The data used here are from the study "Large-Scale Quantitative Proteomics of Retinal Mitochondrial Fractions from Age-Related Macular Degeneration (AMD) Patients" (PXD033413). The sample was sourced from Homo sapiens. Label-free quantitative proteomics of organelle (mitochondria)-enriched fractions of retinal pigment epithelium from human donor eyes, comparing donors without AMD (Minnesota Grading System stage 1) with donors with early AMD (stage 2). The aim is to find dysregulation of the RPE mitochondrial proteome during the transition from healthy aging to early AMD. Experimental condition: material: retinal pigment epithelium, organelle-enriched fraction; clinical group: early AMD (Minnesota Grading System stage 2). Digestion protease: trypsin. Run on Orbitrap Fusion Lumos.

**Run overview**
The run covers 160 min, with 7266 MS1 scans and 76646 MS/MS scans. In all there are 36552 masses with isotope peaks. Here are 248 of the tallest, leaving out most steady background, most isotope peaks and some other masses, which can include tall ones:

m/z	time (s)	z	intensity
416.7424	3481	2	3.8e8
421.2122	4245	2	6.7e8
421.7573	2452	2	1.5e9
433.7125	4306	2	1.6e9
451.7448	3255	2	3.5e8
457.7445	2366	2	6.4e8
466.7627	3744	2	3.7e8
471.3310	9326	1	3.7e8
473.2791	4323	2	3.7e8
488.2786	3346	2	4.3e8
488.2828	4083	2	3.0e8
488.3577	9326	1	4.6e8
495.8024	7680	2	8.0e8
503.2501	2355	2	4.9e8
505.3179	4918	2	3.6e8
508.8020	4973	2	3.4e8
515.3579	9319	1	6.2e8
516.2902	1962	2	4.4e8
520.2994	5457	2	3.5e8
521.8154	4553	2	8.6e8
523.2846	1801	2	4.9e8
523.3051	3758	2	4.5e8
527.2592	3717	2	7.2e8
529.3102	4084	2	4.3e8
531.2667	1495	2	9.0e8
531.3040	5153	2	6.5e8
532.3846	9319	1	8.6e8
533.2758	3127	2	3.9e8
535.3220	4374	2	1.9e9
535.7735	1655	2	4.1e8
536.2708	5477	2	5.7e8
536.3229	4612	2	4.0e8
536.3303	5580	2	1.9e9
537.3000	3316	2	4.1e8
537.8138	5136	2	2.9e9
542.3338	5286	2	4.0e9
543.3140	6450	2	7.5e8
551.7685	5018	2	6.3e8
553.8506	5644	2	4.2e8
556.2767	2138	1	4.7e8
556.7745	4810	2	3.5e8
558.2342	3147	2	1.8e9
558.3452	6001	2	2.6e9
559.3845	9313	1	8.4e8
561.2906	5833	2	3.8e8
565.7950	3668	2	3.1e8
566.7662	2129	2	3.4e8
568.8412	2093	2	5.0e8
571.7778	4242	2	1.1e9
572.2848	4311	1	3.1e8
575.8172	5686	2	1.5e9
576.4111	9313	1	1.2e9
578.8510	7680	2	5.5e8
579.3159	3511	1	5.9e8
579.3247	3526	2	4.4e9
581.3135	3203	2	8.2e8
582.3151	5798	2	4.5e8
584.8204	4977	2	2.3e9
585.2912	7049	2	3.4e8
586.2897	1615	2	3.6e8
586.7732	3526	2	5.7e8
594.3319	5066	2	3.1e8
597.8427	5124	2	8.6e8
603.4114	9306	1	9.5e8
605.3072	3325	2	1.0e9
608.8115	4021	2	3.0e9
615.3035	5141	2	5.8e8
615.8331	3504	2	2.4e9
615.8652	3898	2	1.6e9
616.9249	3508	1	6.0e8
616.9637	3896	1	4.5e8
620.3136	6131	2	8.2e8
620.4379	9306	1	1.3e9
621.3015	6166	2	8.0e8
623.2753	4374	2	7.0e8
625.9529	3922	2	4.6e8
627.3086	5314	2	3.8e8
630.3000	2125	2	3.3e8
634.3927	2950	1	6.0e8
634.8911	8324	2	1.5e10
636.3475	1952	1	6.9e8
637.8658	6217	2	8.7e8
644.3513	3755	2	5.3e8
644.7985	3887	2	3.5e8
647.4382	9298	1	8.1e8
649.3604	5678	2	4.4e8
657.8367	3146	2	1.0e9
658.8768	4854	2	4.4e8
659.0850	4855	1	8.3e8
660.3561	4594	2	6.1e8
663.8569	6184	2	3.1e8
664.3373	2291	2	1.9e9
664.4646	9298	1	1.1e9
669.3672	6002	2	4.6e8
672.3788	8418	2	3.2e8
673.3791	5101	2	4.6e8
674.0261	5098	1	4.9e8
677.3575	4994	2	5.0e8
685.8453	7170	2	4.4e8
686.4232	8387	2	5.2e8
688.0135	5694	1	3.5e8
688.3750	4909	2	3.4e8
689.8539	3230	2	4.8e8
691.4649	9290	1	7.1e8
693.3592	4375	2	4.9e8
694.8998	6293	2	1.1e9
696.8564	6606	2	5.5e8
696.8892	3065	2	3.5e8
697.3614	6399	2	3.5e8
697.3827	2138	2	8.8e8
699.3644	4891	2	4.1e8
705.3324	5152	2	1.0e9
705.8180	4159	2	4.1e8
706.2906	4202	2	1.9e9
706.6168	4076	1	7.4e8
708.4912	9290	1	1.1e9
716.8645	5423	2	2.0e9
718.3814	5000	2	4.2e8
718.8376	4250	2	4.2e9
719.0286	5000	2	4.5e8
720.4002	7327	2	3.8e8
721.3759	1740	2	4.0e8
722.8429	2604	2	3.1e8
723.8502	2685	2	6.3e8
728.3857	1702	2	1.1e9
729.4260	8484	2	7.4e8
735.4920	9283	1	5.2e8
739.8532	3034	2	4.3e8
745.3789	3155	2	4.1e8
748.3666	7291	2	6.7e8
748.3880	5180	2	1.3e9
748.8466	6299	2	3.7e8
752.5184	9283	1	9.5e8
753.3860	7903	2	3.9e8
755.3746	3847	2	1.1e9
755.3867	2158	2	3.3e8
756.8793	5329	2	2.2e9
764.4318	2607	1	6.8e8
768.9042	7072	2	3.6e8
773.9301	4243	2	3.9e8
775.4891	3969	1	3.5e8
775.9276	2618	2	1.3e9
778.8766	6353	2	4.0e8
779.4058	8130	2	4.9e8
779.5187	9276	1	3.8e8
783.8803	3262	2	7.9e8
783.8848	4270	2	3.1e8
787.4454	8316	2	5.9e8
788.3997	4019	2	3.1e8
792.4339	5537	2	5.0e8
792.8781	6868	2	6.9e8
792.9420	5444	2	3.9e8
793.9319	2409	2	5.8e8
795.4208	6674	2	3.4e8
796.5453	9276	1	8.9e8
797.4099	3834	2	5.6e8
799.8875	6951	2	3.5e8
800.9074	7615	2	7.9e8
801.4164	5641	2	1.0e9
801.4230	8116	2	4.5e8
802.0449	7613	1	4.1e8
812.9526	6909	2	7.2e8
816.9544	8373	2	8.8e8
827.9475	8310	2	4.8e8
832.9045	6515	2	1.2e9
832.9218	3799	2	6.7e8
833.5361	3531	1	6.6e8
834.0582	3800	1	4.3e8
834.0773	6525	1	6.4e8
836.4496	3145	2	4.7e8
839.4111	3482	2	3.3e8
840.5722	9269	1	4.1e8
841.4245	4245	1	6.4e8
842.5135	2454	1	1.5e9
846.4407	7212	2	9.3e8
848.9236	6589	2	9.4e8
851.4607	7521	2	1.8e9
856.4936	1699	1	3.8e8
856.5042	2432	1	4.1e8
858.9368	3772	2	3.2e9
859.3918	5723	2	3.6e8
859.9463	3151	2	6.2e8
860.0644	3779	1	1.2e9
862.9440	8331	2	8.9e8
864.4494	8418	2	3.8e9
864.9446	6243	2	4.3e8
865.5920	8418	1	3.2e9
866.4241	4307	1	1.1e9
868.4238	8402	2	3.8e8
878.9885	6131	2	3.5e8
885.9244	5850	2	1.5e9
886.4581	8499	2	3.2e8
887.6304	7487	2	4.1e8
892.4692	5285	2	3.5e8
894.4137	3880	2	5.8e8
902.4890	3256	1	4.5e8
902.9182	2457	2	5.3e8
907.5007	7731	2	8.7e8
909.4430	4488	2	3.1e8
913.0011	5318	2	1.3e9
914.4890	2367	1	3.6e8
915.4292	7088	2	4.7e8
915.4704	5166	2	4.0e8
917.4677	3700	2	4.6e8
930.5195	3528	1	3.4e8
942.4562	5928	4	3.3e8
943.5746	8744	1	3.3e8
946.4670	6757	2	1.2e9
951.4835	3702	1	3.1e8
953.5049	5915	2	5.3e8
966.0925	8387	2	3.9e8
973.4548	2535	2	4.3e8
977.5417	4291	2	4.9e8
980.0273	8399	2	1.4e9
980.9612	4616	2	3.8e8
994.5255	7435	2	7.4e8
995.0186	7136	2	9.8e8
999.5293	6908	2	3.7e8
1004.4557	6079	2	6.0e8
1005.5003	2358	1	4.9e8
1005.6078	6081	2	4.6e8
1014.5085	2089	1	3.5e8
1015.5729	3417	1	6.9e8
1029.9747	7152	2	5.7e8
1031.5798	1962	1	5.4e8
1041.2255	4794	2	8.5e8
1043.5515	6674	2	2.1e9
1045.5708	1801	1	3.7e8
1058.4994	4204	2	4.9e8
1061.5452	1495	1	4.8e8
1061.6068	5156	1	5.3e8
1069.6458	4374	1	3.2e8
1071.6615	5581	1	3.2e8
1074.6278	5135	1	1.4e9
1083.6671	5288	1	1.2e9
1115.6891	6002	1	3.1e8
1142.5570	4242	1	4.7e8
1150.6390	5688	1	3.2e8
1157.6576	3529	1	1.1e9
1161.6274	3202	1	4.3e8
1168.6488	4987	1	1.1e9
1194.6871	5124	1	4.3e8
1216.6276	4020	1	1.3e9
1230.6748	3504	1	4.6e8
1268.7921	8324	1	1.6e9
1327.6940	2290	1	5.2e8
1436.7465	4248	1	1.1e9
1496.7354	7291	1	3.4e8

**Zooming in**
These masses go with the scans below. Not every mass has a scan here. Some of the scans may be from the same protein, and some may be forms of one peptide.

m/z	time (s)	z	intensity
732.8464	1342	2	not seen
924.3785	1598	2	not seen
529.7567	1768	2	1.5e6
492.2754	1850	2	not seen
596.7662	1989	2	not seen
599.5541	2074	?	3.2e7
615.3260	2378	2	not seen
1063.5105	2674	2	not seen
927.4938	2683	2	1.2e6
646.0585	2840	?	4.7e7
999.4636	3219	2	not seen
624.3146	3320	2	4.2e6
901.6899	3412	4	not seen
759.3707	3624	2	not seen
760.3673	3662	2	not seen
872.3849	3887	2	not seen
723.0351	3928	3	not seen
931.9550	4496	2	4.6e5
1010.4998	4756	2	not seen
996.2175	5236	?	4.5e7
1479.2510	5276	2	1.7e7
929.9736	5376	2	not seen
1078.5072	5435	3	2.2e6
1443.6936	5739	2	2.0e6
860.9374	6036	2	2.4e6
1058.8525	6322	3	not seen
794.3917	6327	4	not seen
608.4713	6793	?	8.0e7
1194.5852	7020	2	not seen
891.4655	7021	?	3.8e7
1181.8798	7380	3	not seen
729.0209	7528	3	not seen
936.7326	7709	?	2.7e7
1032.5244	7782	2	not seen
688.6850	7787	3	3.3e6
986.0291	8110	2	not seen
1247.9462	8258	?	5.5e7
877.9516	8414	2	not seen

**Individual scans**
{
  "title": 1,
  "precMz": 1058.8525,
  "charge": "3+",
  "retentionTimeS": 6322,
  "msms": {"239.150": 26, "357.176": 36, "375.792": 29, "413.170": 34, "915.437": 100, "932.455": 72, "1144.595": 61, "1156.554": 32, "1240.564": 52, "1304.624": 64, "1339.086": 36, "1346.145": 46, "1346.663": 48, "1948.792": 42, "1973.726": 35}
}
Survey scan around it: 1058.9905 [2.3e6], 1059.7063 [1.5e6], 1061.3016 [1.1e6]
Peak annotations:
m/z 932.46: y9+
m/z 1156.55: y11+
m/z 1240.56: y23++
m/z 357.18: b3+
m/z 915.44: y9-NH3+
Candidate sequences: {"IDQKPLPTTDSTVTSTFWSHGLAEMAGQR": "60%"}

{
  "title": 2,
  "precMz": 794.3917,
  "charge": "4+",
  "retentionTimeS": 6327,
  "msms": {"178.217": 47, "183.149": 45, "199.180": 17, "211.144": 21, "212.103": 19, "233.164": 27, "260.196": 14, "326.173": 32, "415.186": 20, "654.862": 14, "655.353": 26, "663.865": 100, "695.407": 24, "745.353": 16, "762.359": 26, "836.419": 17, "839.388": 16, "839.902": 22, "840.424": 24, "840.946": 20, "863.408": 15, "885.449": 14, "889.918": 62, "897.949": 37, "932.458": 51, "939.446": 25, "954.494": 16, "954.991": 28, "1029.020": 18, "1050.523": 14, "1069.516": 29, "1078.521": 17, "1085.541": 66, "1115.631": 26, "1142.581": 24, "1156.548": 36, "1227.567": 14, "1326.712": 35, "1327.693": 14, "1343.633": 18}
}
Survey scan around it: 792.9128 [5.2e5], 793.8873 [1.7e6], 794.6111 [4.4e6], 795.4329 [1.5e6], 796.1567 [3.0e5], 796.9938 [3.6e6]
Peak annotations:
m/z 762.36: y7+
m/z 932.46: y9+
m/z 1069.52: y10+
m/z 1156.55: y11+
m/z 745.35: y13++
m/z 839.39: y15++
m/z 889.92: y16++
m/z 939.45: y17++
m/z 695.41: b6+
Candidate sequences: {"IDQKPLPTTDSTVTSTFWSHGLAEMAGQR": "90%"}

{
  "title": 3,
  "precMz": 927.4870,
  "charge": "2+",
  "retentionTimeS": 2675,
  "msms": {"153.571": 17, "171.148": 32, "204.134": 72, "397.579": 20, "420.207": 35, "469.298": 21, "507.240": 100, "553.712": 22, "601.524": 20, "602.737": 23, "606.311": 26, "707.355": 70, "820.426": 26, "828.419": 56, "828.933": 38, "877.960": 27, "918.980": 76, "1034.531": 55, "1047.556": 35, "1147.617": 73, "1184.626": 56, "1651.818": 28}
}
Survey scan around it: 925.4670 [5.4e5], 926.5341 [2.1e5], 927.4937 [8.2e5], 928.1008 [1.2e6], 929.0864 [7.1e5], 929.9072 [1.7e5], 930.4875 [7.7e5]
Peak annotations:
m/z 204.13: y2+
m/z 420.21: y4+
m/z 507.24: y5+
m/z 606.31: y6+
m/z 707.36: y7+
m/z 1047.56: y10+
m/z 1184.63: y11+
m/z 828.42: y16++
m/z 877.96: y17++
m/z 1034.53: b10+
m/z 1147.62: b11+
m/z 171.15: a2+
m/z 918.98: precursor-NH3++
Candidate sequences: {"VVGTQNAHNLITVSTDGK": "99%"}

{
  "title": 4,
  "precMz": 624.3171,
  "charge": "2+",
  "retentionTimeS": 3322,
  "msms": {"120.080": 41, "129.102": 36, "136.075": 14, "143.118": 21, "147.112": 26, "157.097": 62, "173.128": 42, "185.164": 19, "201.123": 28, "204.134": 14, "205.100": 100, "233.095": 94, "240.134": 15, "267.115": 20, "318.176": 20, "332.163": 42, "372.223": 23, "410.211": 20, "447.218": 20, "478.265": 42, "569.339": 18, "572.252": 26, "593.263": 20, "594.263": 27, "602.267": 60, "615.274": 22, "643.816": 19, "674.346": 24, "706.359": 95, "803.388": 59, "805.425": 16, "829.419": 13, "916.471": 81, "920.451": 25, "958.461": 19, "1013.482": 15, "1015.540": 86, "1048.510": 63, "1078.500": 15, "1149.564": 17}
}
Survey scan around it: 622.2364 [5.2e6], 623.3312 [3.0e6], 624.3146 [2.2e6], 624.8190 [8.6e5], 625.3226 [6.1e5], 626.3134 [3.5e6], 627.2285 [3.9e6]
Peak annotations:
m/z 147.11: y1+
m/z 318.18: y3+
m/z 447.22: y4+
m/z 674.35: y6+
m/z 803.39: y7+
m/z 916.47: y8+
m/z 1015.54: y9+
m/z 233.10: b2+
m/z 332.16: b3+
m/z 129.10: y1-H2O+
m/z 205.10: a2+
Candidate sequences: {"TMVIENLEGNK": "99%"}
Looks chimeric with: VTGADVPMPYAK (2+, m/z 624.82): b2+ 201.12, y4+ 478.27, y6+ 706.36, y7+ 805.43, y8+ 920.45, y10+ 1048.51, y11+ 1149.56

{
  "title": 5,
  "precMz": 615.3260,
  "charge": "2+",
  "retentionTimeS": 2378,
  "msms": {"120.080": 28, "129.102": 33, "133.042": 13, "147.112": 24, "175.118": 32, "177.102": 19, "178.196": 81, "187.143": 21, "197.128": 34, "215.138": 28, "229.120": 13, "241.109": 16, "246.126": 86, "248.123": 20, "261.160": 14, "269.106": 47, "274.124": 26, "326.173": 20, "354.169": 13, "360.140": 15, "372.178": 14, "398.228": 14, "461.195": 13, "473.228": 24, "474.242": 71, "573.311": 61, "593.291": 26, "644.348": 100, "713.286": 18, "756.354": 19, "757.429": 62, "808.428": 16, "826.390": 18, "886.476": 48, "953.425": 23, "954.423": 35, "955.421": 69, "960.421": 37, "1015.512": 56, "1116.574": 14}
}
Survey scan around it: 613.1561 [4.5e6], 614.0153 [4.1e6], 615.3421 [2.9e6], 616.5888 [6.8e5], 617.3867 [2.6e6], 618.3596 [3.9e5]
Peak annotations:
m/z 175.12: y1+
m/z 474.24: y4+
m/z 573.31: y5+
m/z 644.35: y6+
m/z 757.43: y7+
m/z 886.48: y8+
m/z 1015.51: y9+
m/z 1116.57: y10+
m/z 215.14: b2+
m/z 473.23: b4+
m/z 197.13: b2-H2O+
m/z 326.17: b3-H2O+
m/z 187.14: a2+
m/z 360.14: TEE internal
m/z 372.18: EEL internal
Candidate sequences: {"LTEELAVANNR": "99%"}

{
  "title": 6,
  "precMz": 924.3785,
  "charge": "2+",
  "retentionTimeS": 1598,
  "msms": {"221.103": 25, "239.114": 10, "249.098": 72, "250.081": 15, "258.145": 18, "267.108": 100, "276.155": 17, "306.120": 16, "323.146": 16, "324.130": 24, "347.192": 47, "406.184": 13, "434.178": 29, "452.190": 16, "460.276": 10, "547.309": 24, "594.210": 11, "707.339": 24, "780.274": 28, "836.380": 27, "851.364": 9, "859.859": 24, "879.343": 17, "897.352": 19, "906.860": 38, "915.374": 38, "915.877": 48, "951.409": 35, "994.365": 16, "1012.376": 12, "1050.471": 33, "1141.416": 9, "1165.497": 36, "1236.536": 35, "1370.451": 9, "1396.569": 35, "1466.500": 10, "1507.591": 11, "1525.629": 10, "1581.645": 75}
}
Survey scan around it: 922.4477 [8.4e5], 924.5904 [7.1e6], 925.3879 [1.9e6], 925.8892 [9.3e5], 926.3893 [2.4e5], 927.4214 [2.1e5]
Peak annotations:
m/z 276.16: y2+
m/z 347.19: y3+
m/z 460.28: y4+
m/z 547.31: y5+
m/z 707.34: y6+
m/z 836.38: y7+
m/z 951.41: y8+
m/z 1050.47: y9+
m/z 1165.50: y10+
m/z 1236.54: y11+
m/z 1396.57: y12+
m/z 1581.65: y14+
m/z 859.86: y15++
m/z 267.11: b2+
m/z 324.13: b3+
m/z 452.19: b4+
m/z 897.35: b8+
m/z 1012.38: b9+
m/z 1141.42: b10+
m/z 258.15: y2-H2O+
m/z 1507.59: y13-NH3+
m/z 249.10: b2-H2O+
m/z 306.12: b3-H2O+
m/z 434.18: b4-H2O+
m/z 594.21: b5-H2O+
m/z 780.27: b7-H2O+
m/z 879.34: b8-H2O+
m/z 994.37: b9-H2O+
m/z 239.11: a2+
m/z 915.37: precursor-H2O++
m/z 323.15: HGQ internal
m/z 915.88: precursor-H2O++ 13C
Candidate sequences: {"EHGQC(+57.02)ADVDEC(+57.02)SLAEK": "99%"}

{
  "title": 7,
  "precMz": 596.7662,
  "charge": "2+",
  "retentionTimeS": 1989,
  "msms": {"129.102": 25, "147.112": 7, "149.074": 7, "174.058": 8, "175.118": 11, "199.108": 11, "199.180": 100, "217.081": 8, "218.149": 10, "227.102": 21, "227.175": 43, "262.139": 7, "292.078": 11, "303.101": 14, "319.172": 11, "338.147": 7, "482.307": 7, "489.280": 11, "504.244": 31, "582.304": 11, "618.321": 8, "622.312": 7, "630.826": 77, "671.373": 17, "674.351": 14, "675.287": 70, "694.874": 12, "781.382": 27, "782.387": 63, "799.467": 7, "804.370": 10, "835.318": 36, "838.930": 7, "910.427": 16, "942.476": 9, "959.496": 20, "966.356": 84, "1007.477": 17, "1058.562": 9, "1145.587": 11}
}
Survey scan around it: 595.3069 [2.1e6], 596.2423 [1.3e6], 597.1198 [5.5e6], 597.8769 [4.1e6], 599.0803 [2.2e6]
Peak annotations:
m/z 175.12: y1+
m/z 675.29: y5+
m/z 338.15: y5++
m/z 835.32: y6+
m/z 966.36: y7+
m/z 227.18: b2+
m/z 199.18: a2+
Candidate sequences: {"IIMC(+57.02)PQC(+57.02)DR": "99%"}
Looks chimeric with: LISETTSVC(+57.02)KPEQVAK (3+, m/z 597.32): y1+ 147.11, y2+ 218.15, y6+ 671.37, y7+ 799.47, y8+ 959.50, y9+ 1058.56

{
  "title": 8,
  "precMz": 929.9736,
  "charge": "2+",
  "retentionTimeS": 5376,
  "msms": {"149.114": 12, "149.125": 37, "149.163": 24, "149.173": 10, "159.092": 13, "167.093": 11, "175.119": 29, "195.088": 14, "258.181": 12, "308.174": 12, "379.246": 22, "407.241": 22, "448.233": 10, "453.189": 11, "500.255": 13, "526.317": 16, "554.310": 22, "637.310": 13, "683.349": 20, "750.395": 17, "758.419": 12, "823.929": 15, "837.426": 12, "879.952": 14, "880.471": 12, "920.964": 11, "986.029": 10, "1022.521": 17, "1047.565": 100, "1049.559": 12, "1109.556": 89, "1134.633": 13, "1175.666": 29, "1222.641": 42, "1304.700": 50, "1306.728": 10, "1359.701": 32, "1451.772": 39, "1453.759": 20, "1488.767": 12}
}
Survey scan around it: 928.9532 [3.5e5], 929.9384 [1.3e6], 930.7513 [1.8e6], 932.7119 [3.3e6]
Peak annotations:
m/z 175.12: y1+
m/z 758.42: y7+
m/z 1022.52: y9+
m/z 1109.56: y10+
m/z 1222.64: y11+
m/z 1359.70: y12+
m/z 1488.77: y13+
m/z 500.26: b4+
m/z 637.31: b5+
m/z 750.40: b6+
m/z 837.43: b7+
m/z 920.96: precursor-H2O++
m/z 453.19: WEH internal
m/z 159.09: W immonium
Candidate sequences: {"ALWEHLSYTEAVNAVR": "90%"}
Looks chimeric with: VLGHFEKPLFLELC(+57.02)R (2+, m/z 929.50): b4+ 407.24, y3+ 448.23, b5+ 554.31, b6+ 683.35, y8+ 1047.57, y9+ 1175.67, y10+ 1304.70, y11+ 1451.77

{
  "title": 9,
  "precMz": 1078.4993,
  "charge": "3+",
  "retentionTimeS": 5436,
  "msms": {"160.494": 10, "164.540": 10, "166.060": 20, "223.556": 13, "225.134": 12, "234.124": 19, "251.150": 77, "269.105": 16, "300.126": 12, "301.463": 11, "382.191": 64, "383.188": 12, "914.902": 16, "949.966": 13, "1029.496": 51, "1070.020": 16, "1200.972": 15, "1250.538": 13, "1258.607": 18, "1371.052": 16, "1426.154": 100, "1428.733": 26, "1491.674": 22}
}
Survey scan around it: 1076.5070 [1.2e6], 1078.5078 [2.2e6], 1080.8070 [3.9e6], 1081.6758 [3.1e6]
Peak annotations:
m/z 1426.15: y23++
m/z 1491.67: y24++
m/z 251.15: b2+
m/z 382.19: b3+
m/z 269.11: HM internal
Candidate sequences: {"IHMPAALVANLC(+57.02)DDRYNWC(+57.02)YHTEVQR selected as M+1": "60%"}

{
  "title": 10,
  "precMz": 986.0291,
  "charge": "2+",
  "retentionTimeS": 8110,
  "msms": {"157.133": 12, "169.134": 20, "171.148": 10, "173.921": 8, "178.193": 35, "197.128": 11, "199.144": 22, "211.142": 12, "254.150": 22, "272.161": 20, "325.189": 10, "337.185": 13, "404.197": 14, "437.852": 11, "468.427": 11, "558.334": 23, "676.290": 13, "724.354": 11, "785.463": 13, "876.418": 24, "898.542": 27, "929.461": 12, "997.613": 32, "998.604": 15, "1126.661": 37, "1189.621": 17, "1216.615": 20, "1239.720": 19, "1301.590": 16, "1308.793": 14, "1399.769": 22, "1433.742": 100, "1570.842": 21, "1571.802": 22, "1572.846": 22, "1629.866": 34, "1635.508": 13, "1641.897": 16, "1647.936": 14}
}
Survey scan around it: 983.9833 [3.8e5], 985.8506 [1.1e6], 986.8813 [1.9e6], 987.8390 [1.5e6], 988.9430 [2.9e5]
Peak annotations:
m/z 558.33: y5+
m/z 785.46: y7+
m/z 898.54: y8+
m/z 997.61: y9+
m/z 1126.66: y10+
m/z 1239.72: y11+
m/z 1399.77: y12+
m/z 1570.84: y14+
m/z 1641.90: y15+
m/z 199.14: b2+
m/z 171.15: a2+
Candidate sequences: {"VVMAGNC(+57.02)LEVLNLGVLNR": "99%"}
Looks chimeric with: LASAPVPFTVLSLTGNPC(+57.02)K (2+, m/z 986.53): b3+ 272.16, y3+ 404.20, y8+ 876.42, y11+ 1189.62, y13+ 1433.74, y15+ 1629.87

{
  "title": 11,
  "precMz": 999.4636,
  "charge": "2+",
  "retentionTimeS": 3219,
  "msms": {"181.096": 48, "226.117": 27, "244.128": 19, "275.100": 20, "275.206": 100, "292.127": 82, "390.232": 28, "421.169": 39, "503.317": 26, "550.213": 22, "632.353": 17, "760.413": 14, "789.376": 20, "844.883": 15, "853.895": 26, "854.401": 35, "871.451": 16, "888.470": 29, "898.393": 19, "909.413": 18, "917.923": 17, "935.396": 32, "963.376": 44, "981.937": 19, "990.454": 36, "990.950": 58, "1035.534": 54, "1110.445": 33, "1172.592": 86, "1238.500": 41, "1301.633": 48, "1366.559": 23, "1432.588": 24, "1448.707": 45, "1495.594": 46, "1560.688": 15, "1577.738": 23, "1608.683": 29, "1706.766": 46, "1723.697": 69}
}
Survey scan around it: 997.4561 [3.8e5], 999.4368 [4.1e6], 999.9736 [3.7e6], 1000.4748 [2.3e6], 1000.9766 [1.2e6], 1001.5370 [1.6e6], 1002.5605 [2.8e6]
Peak annotations:
m/z 275.21: y2+
m/z 390.23: y3+
m/z 503.32: y4+
m/z 632.35: y5+
m/z 760.41: y6+
m/z 888.47: y7+
m/z 1035.53: y8+
m/z 1172.59: y9+
m/z 1301.63: y10+
m/z 1448.71: y11+
m/z 1577.74: y12+
m/z 789.38: y12++
m/z 1706.77: y13+
m/z 853.90: y13++
m/z 917.92: y14++
m/z 292.13: b2+
m/z 421.17: b3+
m/z 550.21: b4+
m/z 963.38: b7+
m/z 1110.45: b8+
m/z 1238.50: b9+
m/z 1366.56: b10+
m/z 1495.59: b11+
m/z 1608.68: b12+
m/z 1723.70: b13+
m/z 871.45: y7-NH3+
m/z 844.88: y13-H2O++
m/z 909.41: y14-NH3++
m/z 275.10: b2-NH3+
m/z 990.45: precursor-H2O++
m/z 990.95: precursor-NH3++
m/z 244.13: DK internal
m/z 854.40: y13++ 13C
Candidate sequences: {"YQEEFEHFQQELDKK": "99%"}

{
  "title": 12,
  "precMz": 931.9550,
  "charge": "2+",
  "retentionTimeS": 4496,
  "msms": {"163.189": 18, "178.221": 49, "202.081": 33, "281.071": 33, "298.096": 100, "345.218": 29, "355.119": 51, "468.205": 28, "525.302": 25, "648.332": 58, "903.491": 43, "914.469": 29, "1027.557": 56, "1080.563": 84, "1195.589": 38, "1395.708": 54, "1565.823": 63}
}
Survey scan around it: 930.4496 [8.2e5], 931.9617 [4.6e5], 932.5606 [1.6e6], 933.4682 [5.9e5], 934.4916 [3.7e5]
Peak annotations:
m/z 648.33: y6+
m/z 1080.56: y10+
m/z 1195.59: y11+
m/z 1395.71: y13+
m/z 1565.82: y15+
m/z 298.10: b2+
m/z 355.12: b3+
m/z 468.21: b4+
Candidate sequences: {"C(+57.02)HGLSIDGYVLPSSTTR": "90%"}

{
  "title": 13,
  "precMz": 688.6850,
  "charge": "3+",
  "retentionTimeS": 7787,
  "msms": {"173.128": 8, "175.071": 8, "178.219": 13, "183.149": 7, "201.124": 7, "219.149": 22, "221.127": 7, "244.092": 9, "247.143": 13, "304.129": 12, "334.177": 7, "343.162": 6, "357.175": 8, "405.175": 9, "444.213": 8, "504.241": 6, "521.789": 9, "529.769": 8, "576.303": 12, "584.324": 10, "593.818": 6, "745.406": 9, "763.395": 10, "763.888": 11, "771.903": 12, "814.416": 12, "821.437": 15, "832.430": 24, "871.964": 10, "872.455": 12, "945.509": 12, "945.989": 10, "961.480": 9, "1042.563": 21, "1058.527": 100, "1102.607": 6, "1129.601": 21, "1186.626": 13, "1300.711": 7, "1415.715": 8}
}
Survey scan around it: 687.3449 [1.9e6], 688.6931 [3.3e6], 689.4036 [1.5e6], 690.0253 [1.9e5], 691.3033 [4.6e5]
Peak annotations:
m/z 584.32: y4+
m/z 814.42: y6+
m/z 961.48: y7+
m/z 1058.53: y8+
m/z 529.77: y8++
m/z 1186.63: y9+
m/z 593.82: y9++
m/z 771.90: y12++
m/z 821.44: y13++
m/z 871.96: y14++
m/z 945.51: y15++
m/z 175.07: b2+
m/z 763.40: y12-NH3++
m/z 304.13: b3-H2O+
m/z 405.18: b4-H2O+
m/z 504.24: b5-H2O+
m/z 173.13: TV-CO internal
m/z 201.12: TV internal
m/z 219.15: VF-CO internal
m/z 244.09: QD internal
m/z 247.14: VF internal
m/z 343.16: VQD internal
m/z 357.18: QDL internal
m/z 444.21: TVQD internal
Candidate sequences: {"SSFTVQDLKPFTEYVFR": "99%"}

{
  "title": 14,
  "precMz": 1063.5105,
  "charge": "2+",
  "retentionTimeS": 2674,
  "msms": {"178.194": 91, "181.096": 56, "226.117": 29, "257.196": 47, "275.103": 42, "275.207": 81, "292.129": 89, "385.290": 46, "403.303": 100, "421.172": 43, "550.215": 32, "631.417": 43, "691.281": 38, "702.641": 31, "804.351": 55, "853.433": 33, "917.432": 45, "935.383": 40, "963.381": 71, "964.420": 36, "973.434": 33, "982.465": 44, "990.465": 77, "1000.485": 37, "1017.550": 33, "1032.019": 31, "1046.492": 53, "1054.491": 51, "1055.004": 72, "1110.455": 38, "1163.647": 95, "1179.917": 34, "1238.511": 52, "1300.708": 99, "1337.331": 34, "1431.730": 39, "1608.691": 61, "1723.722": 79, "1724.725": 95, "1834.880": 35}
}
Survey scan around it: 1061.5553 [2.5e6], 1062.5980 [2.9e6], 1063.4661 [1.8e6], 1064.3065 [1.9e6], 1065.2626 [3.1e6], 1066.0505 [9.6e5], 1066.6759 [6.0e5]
Compared with scan 11, the neutral mass is about 128.09 Da heavier. The peaks in common include scan 11's b3+, b4+, b7+, b8+, b9+, b12+, b13+ and y2+. Moved by the same mass, divided by the ion's charge: that scan's y4+ to 631.42 (y5+ here), y8+ to 1163.65 (y9+ here), y9+ to 1300.71 (y10+ here), y12++ to 853.43 (y13++ here), y13+ to 1834.88 (y14+ here).
Peak annotations:
m/z 275.21: y2+
m/z 403.30: y3+
m/z 631.42: y5+
m/z 1163.65: y9+
m/z 1300.71: y10+
m/z 853.43: y13++
m/z 1834.88: y14+
m/z 292.13: b2+
m/z 421.17: b3+
m/z 550.22: b4+
m/z 963.38: b7+
m/z 1110.46: b8+
m/z 1238.51: b9+
m/z 1608.69: b12+
m/z 1723.72: b13+
m/z 990.47: b15++
m/z 257.20: y2-H2O+
m/z 385.29: y3-H2O+
m/z 275.10: b2-NH3+
m/z 1055.00: precursor-NH3++
m/z 1724.73: b13+ 13C
Candidate sequences: {"YQEEFEHFQQELDKKK": "99%"}

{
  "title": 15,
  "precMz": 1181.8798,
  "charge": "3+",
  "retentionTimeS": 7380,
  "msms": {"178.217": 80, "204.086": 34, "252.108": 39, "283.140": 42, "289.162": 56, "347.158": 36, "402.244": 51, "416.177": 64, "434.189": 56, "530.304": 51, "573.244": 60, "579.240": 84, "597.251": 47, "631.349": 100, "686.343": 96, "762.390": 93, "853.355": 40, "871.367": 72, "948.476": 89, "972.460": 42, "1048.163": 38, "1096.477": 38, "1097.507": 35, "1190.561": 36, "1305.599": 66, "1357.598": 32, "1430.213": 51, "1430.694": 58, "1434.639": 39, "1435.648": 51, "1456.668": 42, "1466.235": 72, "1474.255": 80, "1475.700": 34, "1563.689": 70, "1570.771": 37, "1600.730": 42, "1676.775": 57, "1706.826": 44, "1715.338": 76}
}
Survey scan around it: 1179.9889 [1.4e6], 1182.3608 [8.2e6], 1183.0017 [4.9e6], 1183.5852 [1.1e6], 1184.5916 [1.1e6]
Peak annotations:
m/z 289.16: y2+
m/z 402.24: y3+
m/z 530.30: y4+
m/z 631.35: y5+
m/z 762.39: y6+
m/z 948.48: y7+
m/z 1190.56: y9+
m/z 1305.60: y10+
m/z 1434.64: y11+
m/z 1563.69: y12+
m/z 1676.78: y13+
m/z 972.46: y16++
m/z 252.11: b2+
m/z 573.24: b5+
m/z 871.37: b8+
m/z 1096.48: b10+
m/z 1357.60: b12+
m/z 1456.67: b13+
m/z 1600.73: b15+
m/z 853.36: b8-H2O+
m/z 1435.65: y11+ 13C
Candidate sequences: {"HNSFSPNSPQFNVSGPGLLEEDNQWMTQINR": "99%"}

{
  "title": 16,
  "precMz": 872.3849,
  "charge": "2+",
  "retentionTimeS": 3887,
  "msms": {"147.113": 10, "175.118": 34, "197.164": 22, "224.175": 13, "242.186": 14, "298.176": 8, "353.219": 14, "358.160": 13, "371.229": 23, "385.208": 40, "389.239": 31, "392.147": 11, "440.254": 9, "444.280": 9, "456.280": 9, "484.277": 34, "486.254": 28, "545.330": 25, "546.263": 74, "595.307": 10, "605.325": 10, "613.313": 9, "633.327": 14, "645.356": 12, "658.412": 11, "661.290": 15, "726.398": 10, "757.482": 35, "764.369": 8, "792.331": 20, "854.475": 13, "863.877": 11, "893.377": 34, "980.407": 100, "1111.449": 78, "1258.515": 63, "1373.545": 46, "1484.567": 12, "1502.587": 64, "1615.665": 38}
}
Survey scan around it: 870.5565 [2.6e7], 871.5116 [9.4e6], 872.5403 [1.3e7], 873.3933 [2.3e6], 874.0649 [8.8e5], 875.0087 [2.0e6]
Peak annotations:
m/z 175.12: y1+
m/z 546.26: y5+
m/z 661.29: y6+
m/z 792.33: y7+
m/z 893.38: y8+
m/z 980.41: y9+
m/z 1111.45: y10+
m/z 1258.52: y11+
m/z 1373.55: y12+
m/z 1502.59: y13+
m/z 1615.67: y14+
m/z 242.19: b2+
m/z 371.23: b3+
m/z 486.25: b4+
m/z 633.33: b5+
m/z 764.37: b6+
m/z 1484.57: y13-H2O+
m/z 224.18: b2-H2O+
m/z 353.22: b3-H2O+
m/z 605.33: a5+
m/z 863.88: precursor-NH3++
m/z 358.16: LED internal
m/z 392.15: EDF internal
Candidate sequences: {"KLEDFMSTMDANGER": "99%"}

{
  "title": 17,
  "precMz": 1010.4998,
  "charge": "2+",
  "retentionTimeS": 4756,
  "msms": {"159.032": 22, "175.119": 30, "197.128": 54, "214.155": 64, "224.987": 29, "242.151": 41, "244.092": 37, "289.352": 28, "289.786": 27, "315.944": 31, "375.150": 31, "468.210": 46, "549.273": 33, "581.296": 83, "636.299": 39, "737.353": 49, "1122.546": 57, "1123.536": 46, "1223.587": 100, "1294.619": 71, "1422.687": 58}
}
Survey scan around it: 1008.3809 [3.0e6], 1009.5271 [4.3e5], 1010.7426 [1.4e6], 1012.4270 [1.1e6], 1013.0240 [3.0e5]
Peak annotations:
m/z 549.27: y4+
m/z 636.30: y5+
m/z 737.35: y6+
m/z 1122.55: y10+
m/z 1223.59: y11+
m/z 1294.62: y12+
m/z 1422.69: y13+
m/z 242.15: b2+
m/z 468.21: b4-NH3+
m/z 581.30: b5-NH3+
m/z 214.16: a2+
m/z 244.09: EN internal
Candidate sequences: {"QIENLQATLGSQTSSWEK": "90%"}

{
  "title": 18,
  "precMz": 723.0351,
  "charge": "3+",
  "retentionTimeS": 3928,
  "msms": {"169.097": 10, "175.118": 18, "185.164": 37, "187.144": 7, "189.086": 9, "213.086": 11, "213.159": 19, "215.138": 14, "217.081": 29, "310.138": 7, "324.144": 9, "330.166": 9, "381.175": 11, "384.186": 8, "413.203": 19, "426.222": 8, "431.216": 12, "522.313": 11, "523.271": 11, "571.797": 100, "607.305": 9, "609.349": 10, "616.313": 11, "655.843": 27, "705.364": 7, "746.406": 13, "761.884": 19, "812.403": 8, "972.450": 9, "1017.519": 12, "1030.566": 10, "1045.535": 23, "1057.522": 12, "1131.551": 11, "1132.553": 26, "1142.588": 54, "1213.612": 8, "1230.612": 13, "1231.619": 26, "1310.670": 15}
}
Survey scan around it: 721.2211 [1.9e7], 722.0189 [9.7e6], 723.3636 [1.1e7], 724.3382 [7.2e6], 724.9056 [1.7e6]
Peak annotations:
m/z 175.12: y1+
m/z 522.31: y4+
m/z 609.35: y5+
m/z 746.41: y6+
m/z 1045.54: y9+
m/z 523.27: y9++
m/z 1142.59: y10+
m/z 571.80: y10++
m/z 1213.61: y11+
m/z 607.31: y11++
m/z 1310.67: y12+
m/z 655.84: y12++
m/z 761.88: y14++
m/z 812.40: y15++
m/z 217.08: b2+
m/z 330.17: b3+
m/z 431.22: b4+
m/z 413.20: b4-H2O+
m/z 189.09: a2+
m/z 169.10: PA internal
m/z 187.14: LT-CO internal
m/z 213.09: PD internal
m/z 215.14: LT internal
m/z 310.14: PDP internal
m/z 381.18: PDPA internal
Candidate sequences: {"SELTLTPDPAPPMAHSPLHR": "99%"}

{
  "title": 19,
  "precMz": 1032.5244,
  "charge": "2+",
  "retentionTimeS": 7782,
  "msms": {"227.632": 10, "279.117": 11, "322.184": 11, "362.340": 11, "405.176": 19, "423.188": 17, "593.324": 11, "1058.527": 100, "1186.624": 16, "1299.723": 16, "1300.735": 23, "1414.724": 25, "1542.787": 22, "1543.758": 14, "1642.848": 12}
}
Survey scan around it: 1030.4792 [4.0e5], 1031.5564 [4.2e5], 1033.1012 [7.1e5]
Peak annotations:
m/z 322.18: y2+
m/z 1058.53: y8+
m/z 1186.62: y9+
m/z 1299.72: y10+
m/z 1414.72: y11+
m/z 1542.79: y12+
m/z 423.19: b4+
m/z 405.18: b4-H2O+
m/z 1300.74: y10+ 13C
Candidate sequences: {"SSFTVQDLKPFTEYVFR": "90%"}

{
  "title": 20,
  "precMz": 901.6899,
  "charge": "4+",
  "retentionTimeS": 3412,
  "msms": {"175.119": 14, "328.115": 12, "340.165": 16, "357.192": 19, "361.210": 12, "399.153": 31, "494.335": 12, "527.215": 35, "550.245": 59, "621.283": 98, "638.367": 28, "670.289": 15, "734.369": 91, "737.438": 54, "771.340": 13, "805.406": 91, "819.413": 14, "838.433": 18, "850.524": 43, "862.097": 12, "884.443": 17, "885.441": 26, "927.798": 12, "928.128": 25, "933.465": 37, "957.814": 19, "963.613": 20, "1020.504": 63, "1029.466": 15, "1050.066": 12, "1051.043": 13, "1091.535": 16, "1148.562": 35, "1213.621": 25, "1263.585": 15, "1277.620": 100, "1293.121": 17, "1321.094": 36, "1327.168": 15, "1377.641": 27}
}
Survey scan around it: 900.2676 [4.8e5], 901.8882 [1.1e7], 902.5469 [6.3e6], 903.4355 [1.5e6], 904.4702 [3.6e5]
Peak annotations:
m/z 175.12: y1+
m/z 550.25: y4+
m/z 621.28: y5+
m/z 734.37: y6+
m/z 805.41: y7+
m/z 933.47: y8+
m/z 1020.50: y9+
m/z 1091.54: y10+
m/z 1148.56: y11+
m/z 1263.59: y12+
m/z 1377.64: y13+
m/z 1029.47: y18++
m/z 1321.09: y24++
m/z 357.19: b3+
m/z 638.37: b6+
m/z 737.44: b7+
m/z 850.52: b8+
m/z 963.61: b9+
m/z 819.41: b22+++
m/z 862.10: b24+++
m/z 340.17: b3-NH3+
m/z 1327.17: b25-H2O++
m/z 494.34: PAIVI internal
Candidate sequences: {"KNNPAIVIIGNNGQIHYDHQNDGASQALASC(+57.02)QR": "99%"}

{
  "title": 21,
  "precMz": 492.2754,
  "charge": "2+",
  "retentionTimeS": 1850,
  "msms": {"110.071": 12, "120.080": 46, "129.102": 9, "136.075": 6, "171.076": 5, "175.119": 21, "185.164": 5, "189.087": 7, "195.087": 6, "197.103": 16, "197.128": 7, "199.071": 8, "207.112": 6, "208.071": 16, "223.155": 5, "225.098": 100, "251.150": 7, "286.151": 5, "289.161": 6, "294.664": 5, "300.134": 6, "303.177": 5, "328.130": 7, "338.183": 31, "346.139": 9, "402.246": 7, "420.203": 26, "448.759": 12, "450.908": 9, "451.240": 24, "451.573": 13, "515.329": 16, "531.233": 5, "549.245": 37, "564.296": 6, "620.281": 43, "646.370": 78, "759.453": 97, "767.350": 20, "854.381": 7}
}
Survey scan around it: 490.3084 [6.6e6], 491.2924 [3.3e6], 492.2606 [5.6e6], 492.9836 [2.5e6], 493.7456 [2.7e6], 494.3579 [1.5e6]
Peak annotations:
m/z 175.12: y1+
m/z 303.18: y2+
m/z 402.25: y3+
m/z 515.33: y4+
m/z 646.37: y5+
m/z 759.45: y6+
m/z 448.76: y7++
m/z 225.10: b2+
m/z 338.18: b3+
m/z 286.15: y2-NH3+
m/z 564.30: b5-H2O+
m/z 197.10: a2+
m/z 223.16: HI-CO internal
m/z 251.15: HI internal
m/z 110.07: H immonium
Candidate sequences: {"SHIMLVQR": "99%"}

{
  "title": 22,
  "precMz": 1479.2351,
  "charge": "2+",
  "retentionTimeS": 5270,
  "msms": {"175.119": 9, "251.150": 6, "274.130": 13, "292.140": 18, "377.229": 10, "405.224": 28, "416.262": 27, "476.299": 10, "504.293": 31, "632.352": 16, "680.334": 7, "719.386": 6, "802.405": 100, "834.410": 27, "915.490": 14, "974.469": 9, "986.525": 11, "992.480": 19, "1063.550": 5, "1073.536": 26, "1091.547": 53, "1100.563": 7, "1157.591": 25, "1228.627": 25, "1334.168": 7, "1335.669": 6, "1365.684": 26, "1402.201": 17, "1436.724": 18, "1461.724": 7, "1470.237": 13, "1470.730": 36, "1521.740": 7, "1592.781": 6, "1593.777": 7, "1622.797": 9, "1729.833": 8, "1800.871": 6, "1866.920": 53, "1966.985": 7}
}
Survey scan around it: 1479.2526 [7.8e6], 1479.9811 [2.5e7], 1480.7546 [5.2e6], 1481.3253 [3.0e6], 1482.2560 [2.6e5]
Peak annotations:
m/z 175.12: y1+
m/z 416.26: y3+
m/z 802.41: y7+
m/z 915.49: y8+
m/z 986.53: y9+
m/z 1100.56: y10+
m/z 1157.59: y11+
m/z 1228.63: y12+
m/z 1365.68: y13+
m/z 1436.72: y14+
m/z 1622.80: y15+
m/z 1866.92: y17+
m/z 1402.20: y26++
m/z 292.14: b3+
m/z 405.22: b4+
m/z 504.29: b5+
m/z 632.35: b6+
m/z 719.39: b7+
m/z 834.41: b8+
m/z 992.48: b10+
m/z 1091.55: b11+
m/z 1335.67: b13+
m/z 1521.74: b14+
m/z 1592.78: b15+
m/z 1729.83: b16+
m/z 1800.87: b17+
m/z 274.13: b3-H2O+
m/z 974.47: b10-H2O+
m/z 1073.54: b11-H2O+
m/z 377.23: a4+
m/z 476.30: a5+
m/z 1063.55: a11+
m/z 1470.24: precursor-H2O++
m/z 1470.73: precursor-NH3++
m/z 251.15: HL internal
m/z 1593.78: b15+ 13C
Candidate sequences: {"GPHLVQSDGTVPFWAHAGNAIPSSDQIR": "99%"}

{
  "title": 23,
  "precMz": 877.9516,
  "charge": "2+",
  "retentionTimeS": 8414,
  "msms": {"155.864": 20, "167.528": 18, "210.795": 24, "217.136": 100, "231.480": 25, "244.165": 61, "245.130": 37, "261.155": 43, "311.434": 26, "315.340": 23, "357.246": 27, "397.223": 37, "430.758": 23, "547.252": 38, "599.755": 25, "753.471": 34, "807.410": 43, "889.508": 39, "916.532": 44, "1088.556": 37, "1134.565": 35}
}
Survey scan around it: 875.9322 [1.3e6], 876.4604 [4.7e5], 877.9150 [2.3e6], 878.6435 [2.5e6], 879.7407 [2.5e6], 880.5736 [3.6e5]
Peak annotations:
m/z 244.17: y2+
m/z 357.25: y3+
m/z 753.47: y6+
m/z 916.53: y7+
m/z 245.13: b2+
m/z 217.14: a2+
m/z 397.22: PWI internal
Candidate sequences: {"MLGC(+57.02)TYLYPWILPK": "90%"}

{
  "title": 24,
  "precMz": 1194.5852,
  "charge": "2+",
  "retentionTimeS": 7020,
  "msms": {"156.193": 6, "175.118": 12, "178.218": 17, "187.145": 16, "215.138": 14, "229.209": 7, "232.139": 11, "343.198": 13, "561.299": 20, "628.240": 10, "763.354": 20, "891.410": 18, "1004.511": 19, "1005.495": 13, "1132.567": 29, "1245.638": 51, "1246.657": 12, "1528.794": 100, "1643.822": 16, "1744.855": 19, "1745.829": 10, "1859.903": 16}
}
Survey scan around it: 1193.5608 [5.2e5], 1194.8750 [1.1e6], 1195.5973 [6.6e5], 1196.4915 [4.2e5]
Peak annotations:
m/z 175.12: y1+
m/z 232.14: y2+
m/z 561.30: y5+
m/z 763.35: y7+
m/z 891.41: y8+
m/z 1004.51: y9+
m/z 1132.57: y10+
m/z 1245.64: y11+
m/z 1528.79: y14+
m/z 1643.82: y15+
m/z 1744.86: y16+
m/z 1859.90: y17+
m/z 215.14: b2+
m/z 343.20: b3+
m/z 187.15: a2+
Candidate sequences: {"TLQWDTDPSVLQLQSDSELGR": "99%"}

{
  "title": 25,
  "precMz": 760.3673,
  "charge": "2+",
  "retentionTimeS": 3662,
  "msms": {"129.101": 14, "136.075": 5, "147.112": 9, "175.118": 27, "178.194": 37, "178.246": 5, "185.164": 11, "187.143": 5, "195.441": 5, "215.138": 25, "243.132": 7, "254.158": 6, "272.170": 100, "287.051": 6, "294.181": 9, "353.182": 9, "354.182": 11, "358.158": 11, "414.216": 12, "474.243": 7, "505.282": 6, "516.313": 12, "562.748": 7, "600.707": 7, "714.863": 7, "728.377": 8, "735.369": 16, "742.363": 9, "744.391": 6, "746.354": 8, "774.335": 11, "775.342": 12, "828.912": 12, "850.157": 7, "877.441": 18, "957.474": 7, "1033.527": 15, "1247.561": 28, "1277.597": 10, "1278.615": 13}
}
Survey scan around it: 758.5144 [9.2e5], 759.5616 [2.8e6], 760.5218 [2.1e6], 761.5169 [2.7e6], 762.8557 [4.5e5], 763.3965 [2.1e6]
Peak annotations:
m/z 147.11: y1+
m/z 505.28: y4+
m/z 735.37: y6+
m/z 1033.53: y9+
m/z 1277.60: y11+
m/z 243.13: b2+
m/z 358.16: b3+
m/z 129.10: y1-H2O+
m/z 215.14: a2+
Candidate sequences: {"LEDEGQLTEMVQK": "99%"}

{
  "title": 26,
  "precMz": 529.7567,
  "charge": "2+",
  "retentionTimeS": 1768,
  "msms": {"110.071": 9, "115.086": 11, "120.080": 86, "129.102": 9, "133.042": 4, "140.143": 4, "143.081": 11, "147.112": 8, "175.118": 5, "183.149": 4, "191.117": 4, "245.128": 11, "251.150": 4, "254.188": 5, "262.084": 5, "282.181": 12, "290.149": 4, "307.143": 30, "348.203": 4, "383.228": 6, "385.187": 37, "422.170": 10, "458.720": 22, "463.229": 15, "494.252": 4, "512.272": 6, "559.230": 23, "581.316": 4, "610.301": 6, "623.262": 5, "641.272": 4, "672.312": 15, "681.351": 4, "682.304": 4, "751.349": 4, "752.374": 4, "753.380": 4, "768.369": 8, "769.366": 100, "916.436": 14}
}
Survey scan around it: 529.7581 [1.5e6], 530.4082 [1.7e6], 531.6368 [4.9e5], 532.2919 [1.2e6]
Peak annotations:
m/z 147.11: y1+
m/z 307.14: y2+
m/z 422.17: y3+
m/z 559.23: y4+
m/z 672.31: y5+
m/z 769.37: y6+
m/z 385.19: y6++
m/z 916.44: y7+
m/z 458.72: y7++
m/z 143.08: b2+
m/z 290.15: b3+
m/z 752.37: b7+
m/z 129.10: y1-H2O+
m/z 751.35: y6-H2O+
m/z 115.09: a2+
m/z 245.13: FP internal
m/z 251.15: LH internal
m/z 348.20: PLH internal
m/z 463.23: PLHD internal
m/z 623.26: PLHDC(+57.02) internal
m/z 110.07: H immonium
m/z 120.08: F immonium
m/z 133.04: C(cam) immonium
Candidate sequences: {"AAFPLHDC(+57.02)K": "99%"}

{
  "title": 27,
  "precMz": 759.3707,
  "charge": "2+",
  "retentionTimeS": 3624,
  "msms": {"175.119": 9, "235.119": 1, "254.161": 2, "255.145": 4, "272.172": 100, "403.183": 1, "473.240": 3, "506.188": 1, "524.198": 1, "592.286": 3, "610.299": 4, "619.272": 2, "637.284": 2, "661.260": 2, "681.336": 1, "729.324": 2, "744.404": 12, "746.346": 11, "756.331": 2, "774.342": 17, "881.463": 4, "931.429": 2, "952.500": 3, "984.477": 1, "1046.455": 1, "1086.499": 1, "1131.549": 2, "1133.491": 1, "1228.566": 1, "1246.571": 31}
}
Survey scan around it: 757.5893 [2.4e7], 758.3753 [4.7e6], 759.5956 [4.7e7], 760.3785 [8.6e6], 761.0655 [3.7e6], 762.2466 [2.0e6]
Peak annotations:
m/z 175.12: y1+
m/z 272.17: y2+
m/z 744.40: y6+
m/z 881.46: y7+
m/z 952.50: y8+
m/z 403.18: b4+
m/z 637.28: b6+
m/z 774.34: b7+
m/z 984.48: b9+
m/z 1131.55: b10+
m/z 1246.57: b11+
m/z 254.16: y2-H2O+
m/z 255.15: y2-NH3+
m/z 619.27: b6-H2O+
m/z 756.33: b7-H2O+
m/z 1228.57: b11-H2O+
m/z 746.35: a7+
m/z 235.12: HP internal
m/z 473.24: PLFD internal
Candidate sequences: {"LSDSYAHPLFDPR": "99%"}

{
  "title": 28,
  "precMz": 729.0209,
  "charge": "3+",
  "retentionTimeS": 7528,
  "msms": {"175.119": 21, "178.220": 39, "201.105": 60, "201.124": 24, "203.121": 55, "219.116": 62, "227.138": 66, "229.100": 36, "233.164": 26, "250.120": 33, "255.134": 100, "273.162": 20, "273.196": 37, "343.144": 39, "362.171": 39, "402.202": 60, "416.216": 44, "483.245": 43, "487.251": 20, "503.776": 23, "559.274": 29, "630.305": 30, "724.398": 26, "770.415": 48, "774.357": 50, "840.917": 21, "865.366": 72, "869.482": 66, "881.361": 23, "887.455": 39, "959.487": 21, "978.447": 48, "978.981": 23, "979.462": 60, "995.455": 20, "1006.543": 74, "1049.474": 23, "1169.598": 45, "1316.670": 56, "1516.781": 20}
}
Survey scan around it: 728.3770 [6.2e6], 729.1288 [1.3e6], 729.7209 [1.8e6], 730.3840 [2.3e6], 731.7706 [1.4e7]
Peak annotations:
m/z 175.12: y1+
m/z 770.42: y6+
m/z 869.48: y7+
m/z 1006.54: y8+
m/z 503.78: y8++
m/z 1169.60: y9+
m/z 1316.67: y10+
m/z 1516.78: y12+
m/z 978.98: y15++
m/z 229.10: b2+
m/z 343.14: b3+
m/z 201.11: a2+
Candidate sequences: {"PMNYYTVFYHVQEQLPR": "99%"}

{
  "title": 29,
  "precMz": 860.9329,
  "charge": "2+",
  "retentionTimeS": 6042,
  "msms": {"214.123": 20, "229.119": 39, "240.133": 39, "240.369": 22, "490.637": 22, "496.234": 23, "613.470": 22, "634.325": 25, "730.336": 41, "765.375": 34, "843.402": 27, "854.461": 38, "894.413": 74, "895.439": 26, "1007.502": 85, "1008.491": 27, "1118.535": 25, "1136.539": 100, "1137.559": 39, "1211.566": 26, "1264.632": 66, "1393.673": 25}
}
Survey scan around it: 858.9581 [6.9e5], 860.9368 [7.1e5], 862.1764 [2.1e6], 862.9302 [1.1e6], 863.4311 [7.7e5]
Peak annotations:
m/z 634.33: y5+
m/z 765.38: y6+
m/z 894.41: y7+
m/z 1007.50: y8+
m/z 1136.54: y9+
m/z 1264.63: y10+
m/z 1393.67: y11+
m/z 229.12: b2+
m/z 1118.54: y9-H2O+
Candidate sequences: {"LDVEKELEMQISMR": "99%"}

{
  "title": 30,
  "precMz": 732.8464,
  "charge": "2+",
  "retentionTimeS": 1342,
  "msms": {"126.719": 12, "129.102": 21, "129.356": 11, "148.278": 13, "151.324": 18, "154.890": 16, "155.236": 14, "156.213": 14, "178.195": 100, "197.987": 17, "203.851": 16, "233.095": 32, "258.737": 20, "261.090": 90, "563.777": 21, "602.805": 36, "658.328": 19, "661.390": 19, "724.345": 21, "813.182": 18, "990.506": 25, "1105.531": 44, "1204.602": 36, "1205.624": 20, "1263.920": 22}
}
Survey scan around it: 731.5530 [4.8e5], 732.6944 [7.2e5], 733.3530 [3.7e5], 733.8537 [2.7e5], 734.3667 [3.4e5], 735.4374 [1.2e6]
Peak annotations:
m/z 661.39: y5+
m/z 990.51: y8+
m/z 1105.53: y9+
m/z 1204.60: y10+
m/z 602.81: y10++
m/z 261.09: b2+
m/z 129.10: y1-H2O+
m/z 233.10: a2+
Candidate sequences: {"MEVDEAEKKEEK": "90%"}

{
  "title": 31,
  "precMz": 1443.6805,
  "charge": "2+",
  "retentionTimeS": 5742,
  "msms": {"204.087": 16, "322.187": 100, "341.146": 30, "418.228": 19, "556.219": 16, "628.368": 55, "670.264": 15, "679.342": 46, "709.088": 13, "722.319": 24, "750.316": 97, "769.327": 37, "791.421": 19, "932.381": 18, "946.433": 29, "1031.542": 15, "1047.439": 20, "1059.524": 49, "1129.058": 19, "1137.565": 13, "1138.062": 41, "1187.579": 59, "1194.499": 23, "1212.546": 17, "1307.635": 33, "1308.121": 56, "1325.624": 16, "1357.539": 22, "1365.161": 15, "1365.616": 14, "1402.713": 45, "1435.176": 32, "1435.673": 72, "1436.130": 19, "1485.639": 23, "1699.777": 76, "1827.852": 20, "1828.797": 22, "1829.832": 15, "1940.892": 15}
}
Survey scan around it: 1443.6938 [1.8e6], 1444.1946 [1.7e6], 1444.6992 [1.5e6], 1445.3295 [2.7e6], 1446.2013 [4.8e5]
Peak annotations:
m/z 322.19: y2+
m/z 679.34: y5+
m/z 1212.55: y10+
m/z 1325.62: y11+
m/z 1699.78: y14+
m/z 1827.85: y15+
m/z 1940.89: y16+
m/z 1137.57: y19++
m/z 1307.64: y22++
m/z 750.32: b7+
m/z 946.43: b9+
m/z 1059.52: b10+
m/z 1187.58: b11+
m/z 1129.06: y19-NH3++
m/z 722.32: a7+
m/z 1435.18: precursor-NH3++
m/z 341.15: PQD internal
m/z 1435.67: precursor-NH3++ 13C
Candidate sequences: {"SANPQDHPVIQPNYLSTETDIEDFR": "90%"}
Looks chimeric with: GTHMENVYDFYKPNLASEYPIVDGK (2+, m/z 1444.18): y4+ 418.23, b5+ 556.22, y6+ 628.37, b6+ 670.26, b7+ 769.33

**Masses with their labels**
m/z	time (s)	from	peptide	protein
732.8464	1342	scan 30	MEVDEAEKKEEK	PSMD1
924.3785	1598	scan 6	EHGQC(+57.02)ADVDEC(+57.02)SLAEK	CRELD2
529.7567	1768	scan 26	AAFPLHDC(+57.02)K	ANO6
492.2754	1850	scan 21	SHIMLVQR	NECAB1
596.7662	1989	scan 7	IIMC(+57.02)PQC(+57.02)DR	ANO6
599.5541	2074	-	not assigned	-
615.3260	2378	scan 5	LTEELAVANNR	RUFY3 (or a close relative)
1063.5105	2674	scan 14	YQEEFEHFQQELDKKK	LMAN1
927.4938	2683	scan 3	VVGTQNAHNLITVSTDGK	DYNC1I1
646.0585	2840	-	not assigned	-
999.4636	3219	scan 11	YQEEFEHFQQELDKK	LMAN1
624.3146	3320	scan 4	TMVIENLEGNK	PHLPP2
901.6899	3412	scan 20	KNNPAIVIIGNNGQIHYDHQNDGASQALASC(+57.02)QR	LMAN1
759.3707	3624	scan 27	LSDSYAHPLFDPR	ROM1
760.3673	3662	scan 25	LEDEGQLTEMVQK	VPS37B
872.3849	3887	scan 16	KLEDFMSTMDANGER	SPTBN2
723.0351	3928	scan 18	SELTLTPDPAPPMAHSPLHR	SPHK2
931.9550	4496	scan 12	C(+57.02)HGLSIDGYVLPSSTTR	PHKA2
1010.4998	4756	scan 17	QIENLQATLGSQTSSWEK	TMF1
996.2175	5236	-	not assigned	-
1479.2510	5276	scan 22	GPHLVQSDGTVPFWAHAGNAIPSSDQIR	LMAN1
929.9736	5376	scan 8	ALWEHLSYTEAVNAVR	PHLPP2
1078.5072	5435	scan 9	IHMPAALVANLC(+57.02)DDRYNWC(+57.02)YHTEVQR selected as M+1 (uncertain)	CHDH, if the peptide is right
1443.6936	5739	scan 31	SANPQDHPVIQPNYLSTETDIEDFR	CHDH
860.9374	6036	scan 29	LDVEKELEMQISMR	RUFY3 (or a close relative)
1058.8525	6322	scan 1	IDQKPLPTTDSTVTSTFWSHGLAEMAGQR (uncertain)	PHLPP2, if the peptide is right
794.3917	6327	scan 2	IDQKPLPTTDSTVTSTFWSHGLAEMAGQR	PHLPP2
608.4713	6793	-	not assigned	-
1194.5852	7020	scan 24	TLQWDTDPSVLQLQSDSELGR	DYNC1I1
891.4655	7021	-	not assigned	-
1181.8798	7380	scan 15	HNSFSPNSPQFNVSGPGLLEEDNQWMTQINR	NECAB1
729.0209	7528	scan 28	PMNYYTVFYHVQEQLPR	HACL1
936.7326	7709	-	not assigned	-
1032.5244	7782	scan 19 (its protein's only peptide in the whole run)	SSFTVQDLKPFTEYVFR	IL6ST (rests on one peptide)
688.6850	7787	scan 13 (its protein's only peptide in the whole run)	SSFTVQDLKPFTEYVFR	IL6ST (rests on one peptide)
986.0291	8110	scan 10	VVMAGNC(+57.02)LEVLNLGVLNR	PHLPP2
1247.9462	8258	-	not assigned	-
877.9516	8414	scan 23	MLGC(+57.02)TYLYPWILPK	PHLPP2

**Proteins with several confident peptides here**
- Scans 2, 4, 8, 10 and 23: 5 peptides of PH domain leucine-rich repeat-containing protein phosphatase 2 (PHLPP2, Q6ZVD8). These scans cover residues 396-413, 429-439, 767-795, 952-965 and 986-1001 of its 1323 residues. Scan 1 may belong here too.
- Scans 3 and 24: 2 peptides of Cytoplasmic dynein 1 intermediate chain 1 (DYNC1I1, O14576). These scans cover residues 123-143 and 397-414 of its 645 residues.
- Scans 5 and 29: 2 peptides of Isoform 3 of Protein RUFY3 (RUFY3, Q7L099-3). These scans cover residues 295-305 and 357-370 of its 620 residues. Each could also come from a close relative.
- Scans 7 and 26: 2 peptides of Anoctamin-6 (ANO6, Q4KMQ2). These scans cover residues 243-251 and 345-353 of its 910 residues.
- Scans 11, 14, 20 and 22: 4 peptides of Protein ERGIC-53 (LMAN1, P49257). These scans cover residues 54-81, 160-192 and 289-304 of its 510 residues.
- Scans 15 and 21: 2 peptides of N-terminal EF-hand calcium-binding protein 1 (NECAB1, Q8N987). These scans cover residues 190-220 and 249-256 of its 351 residues.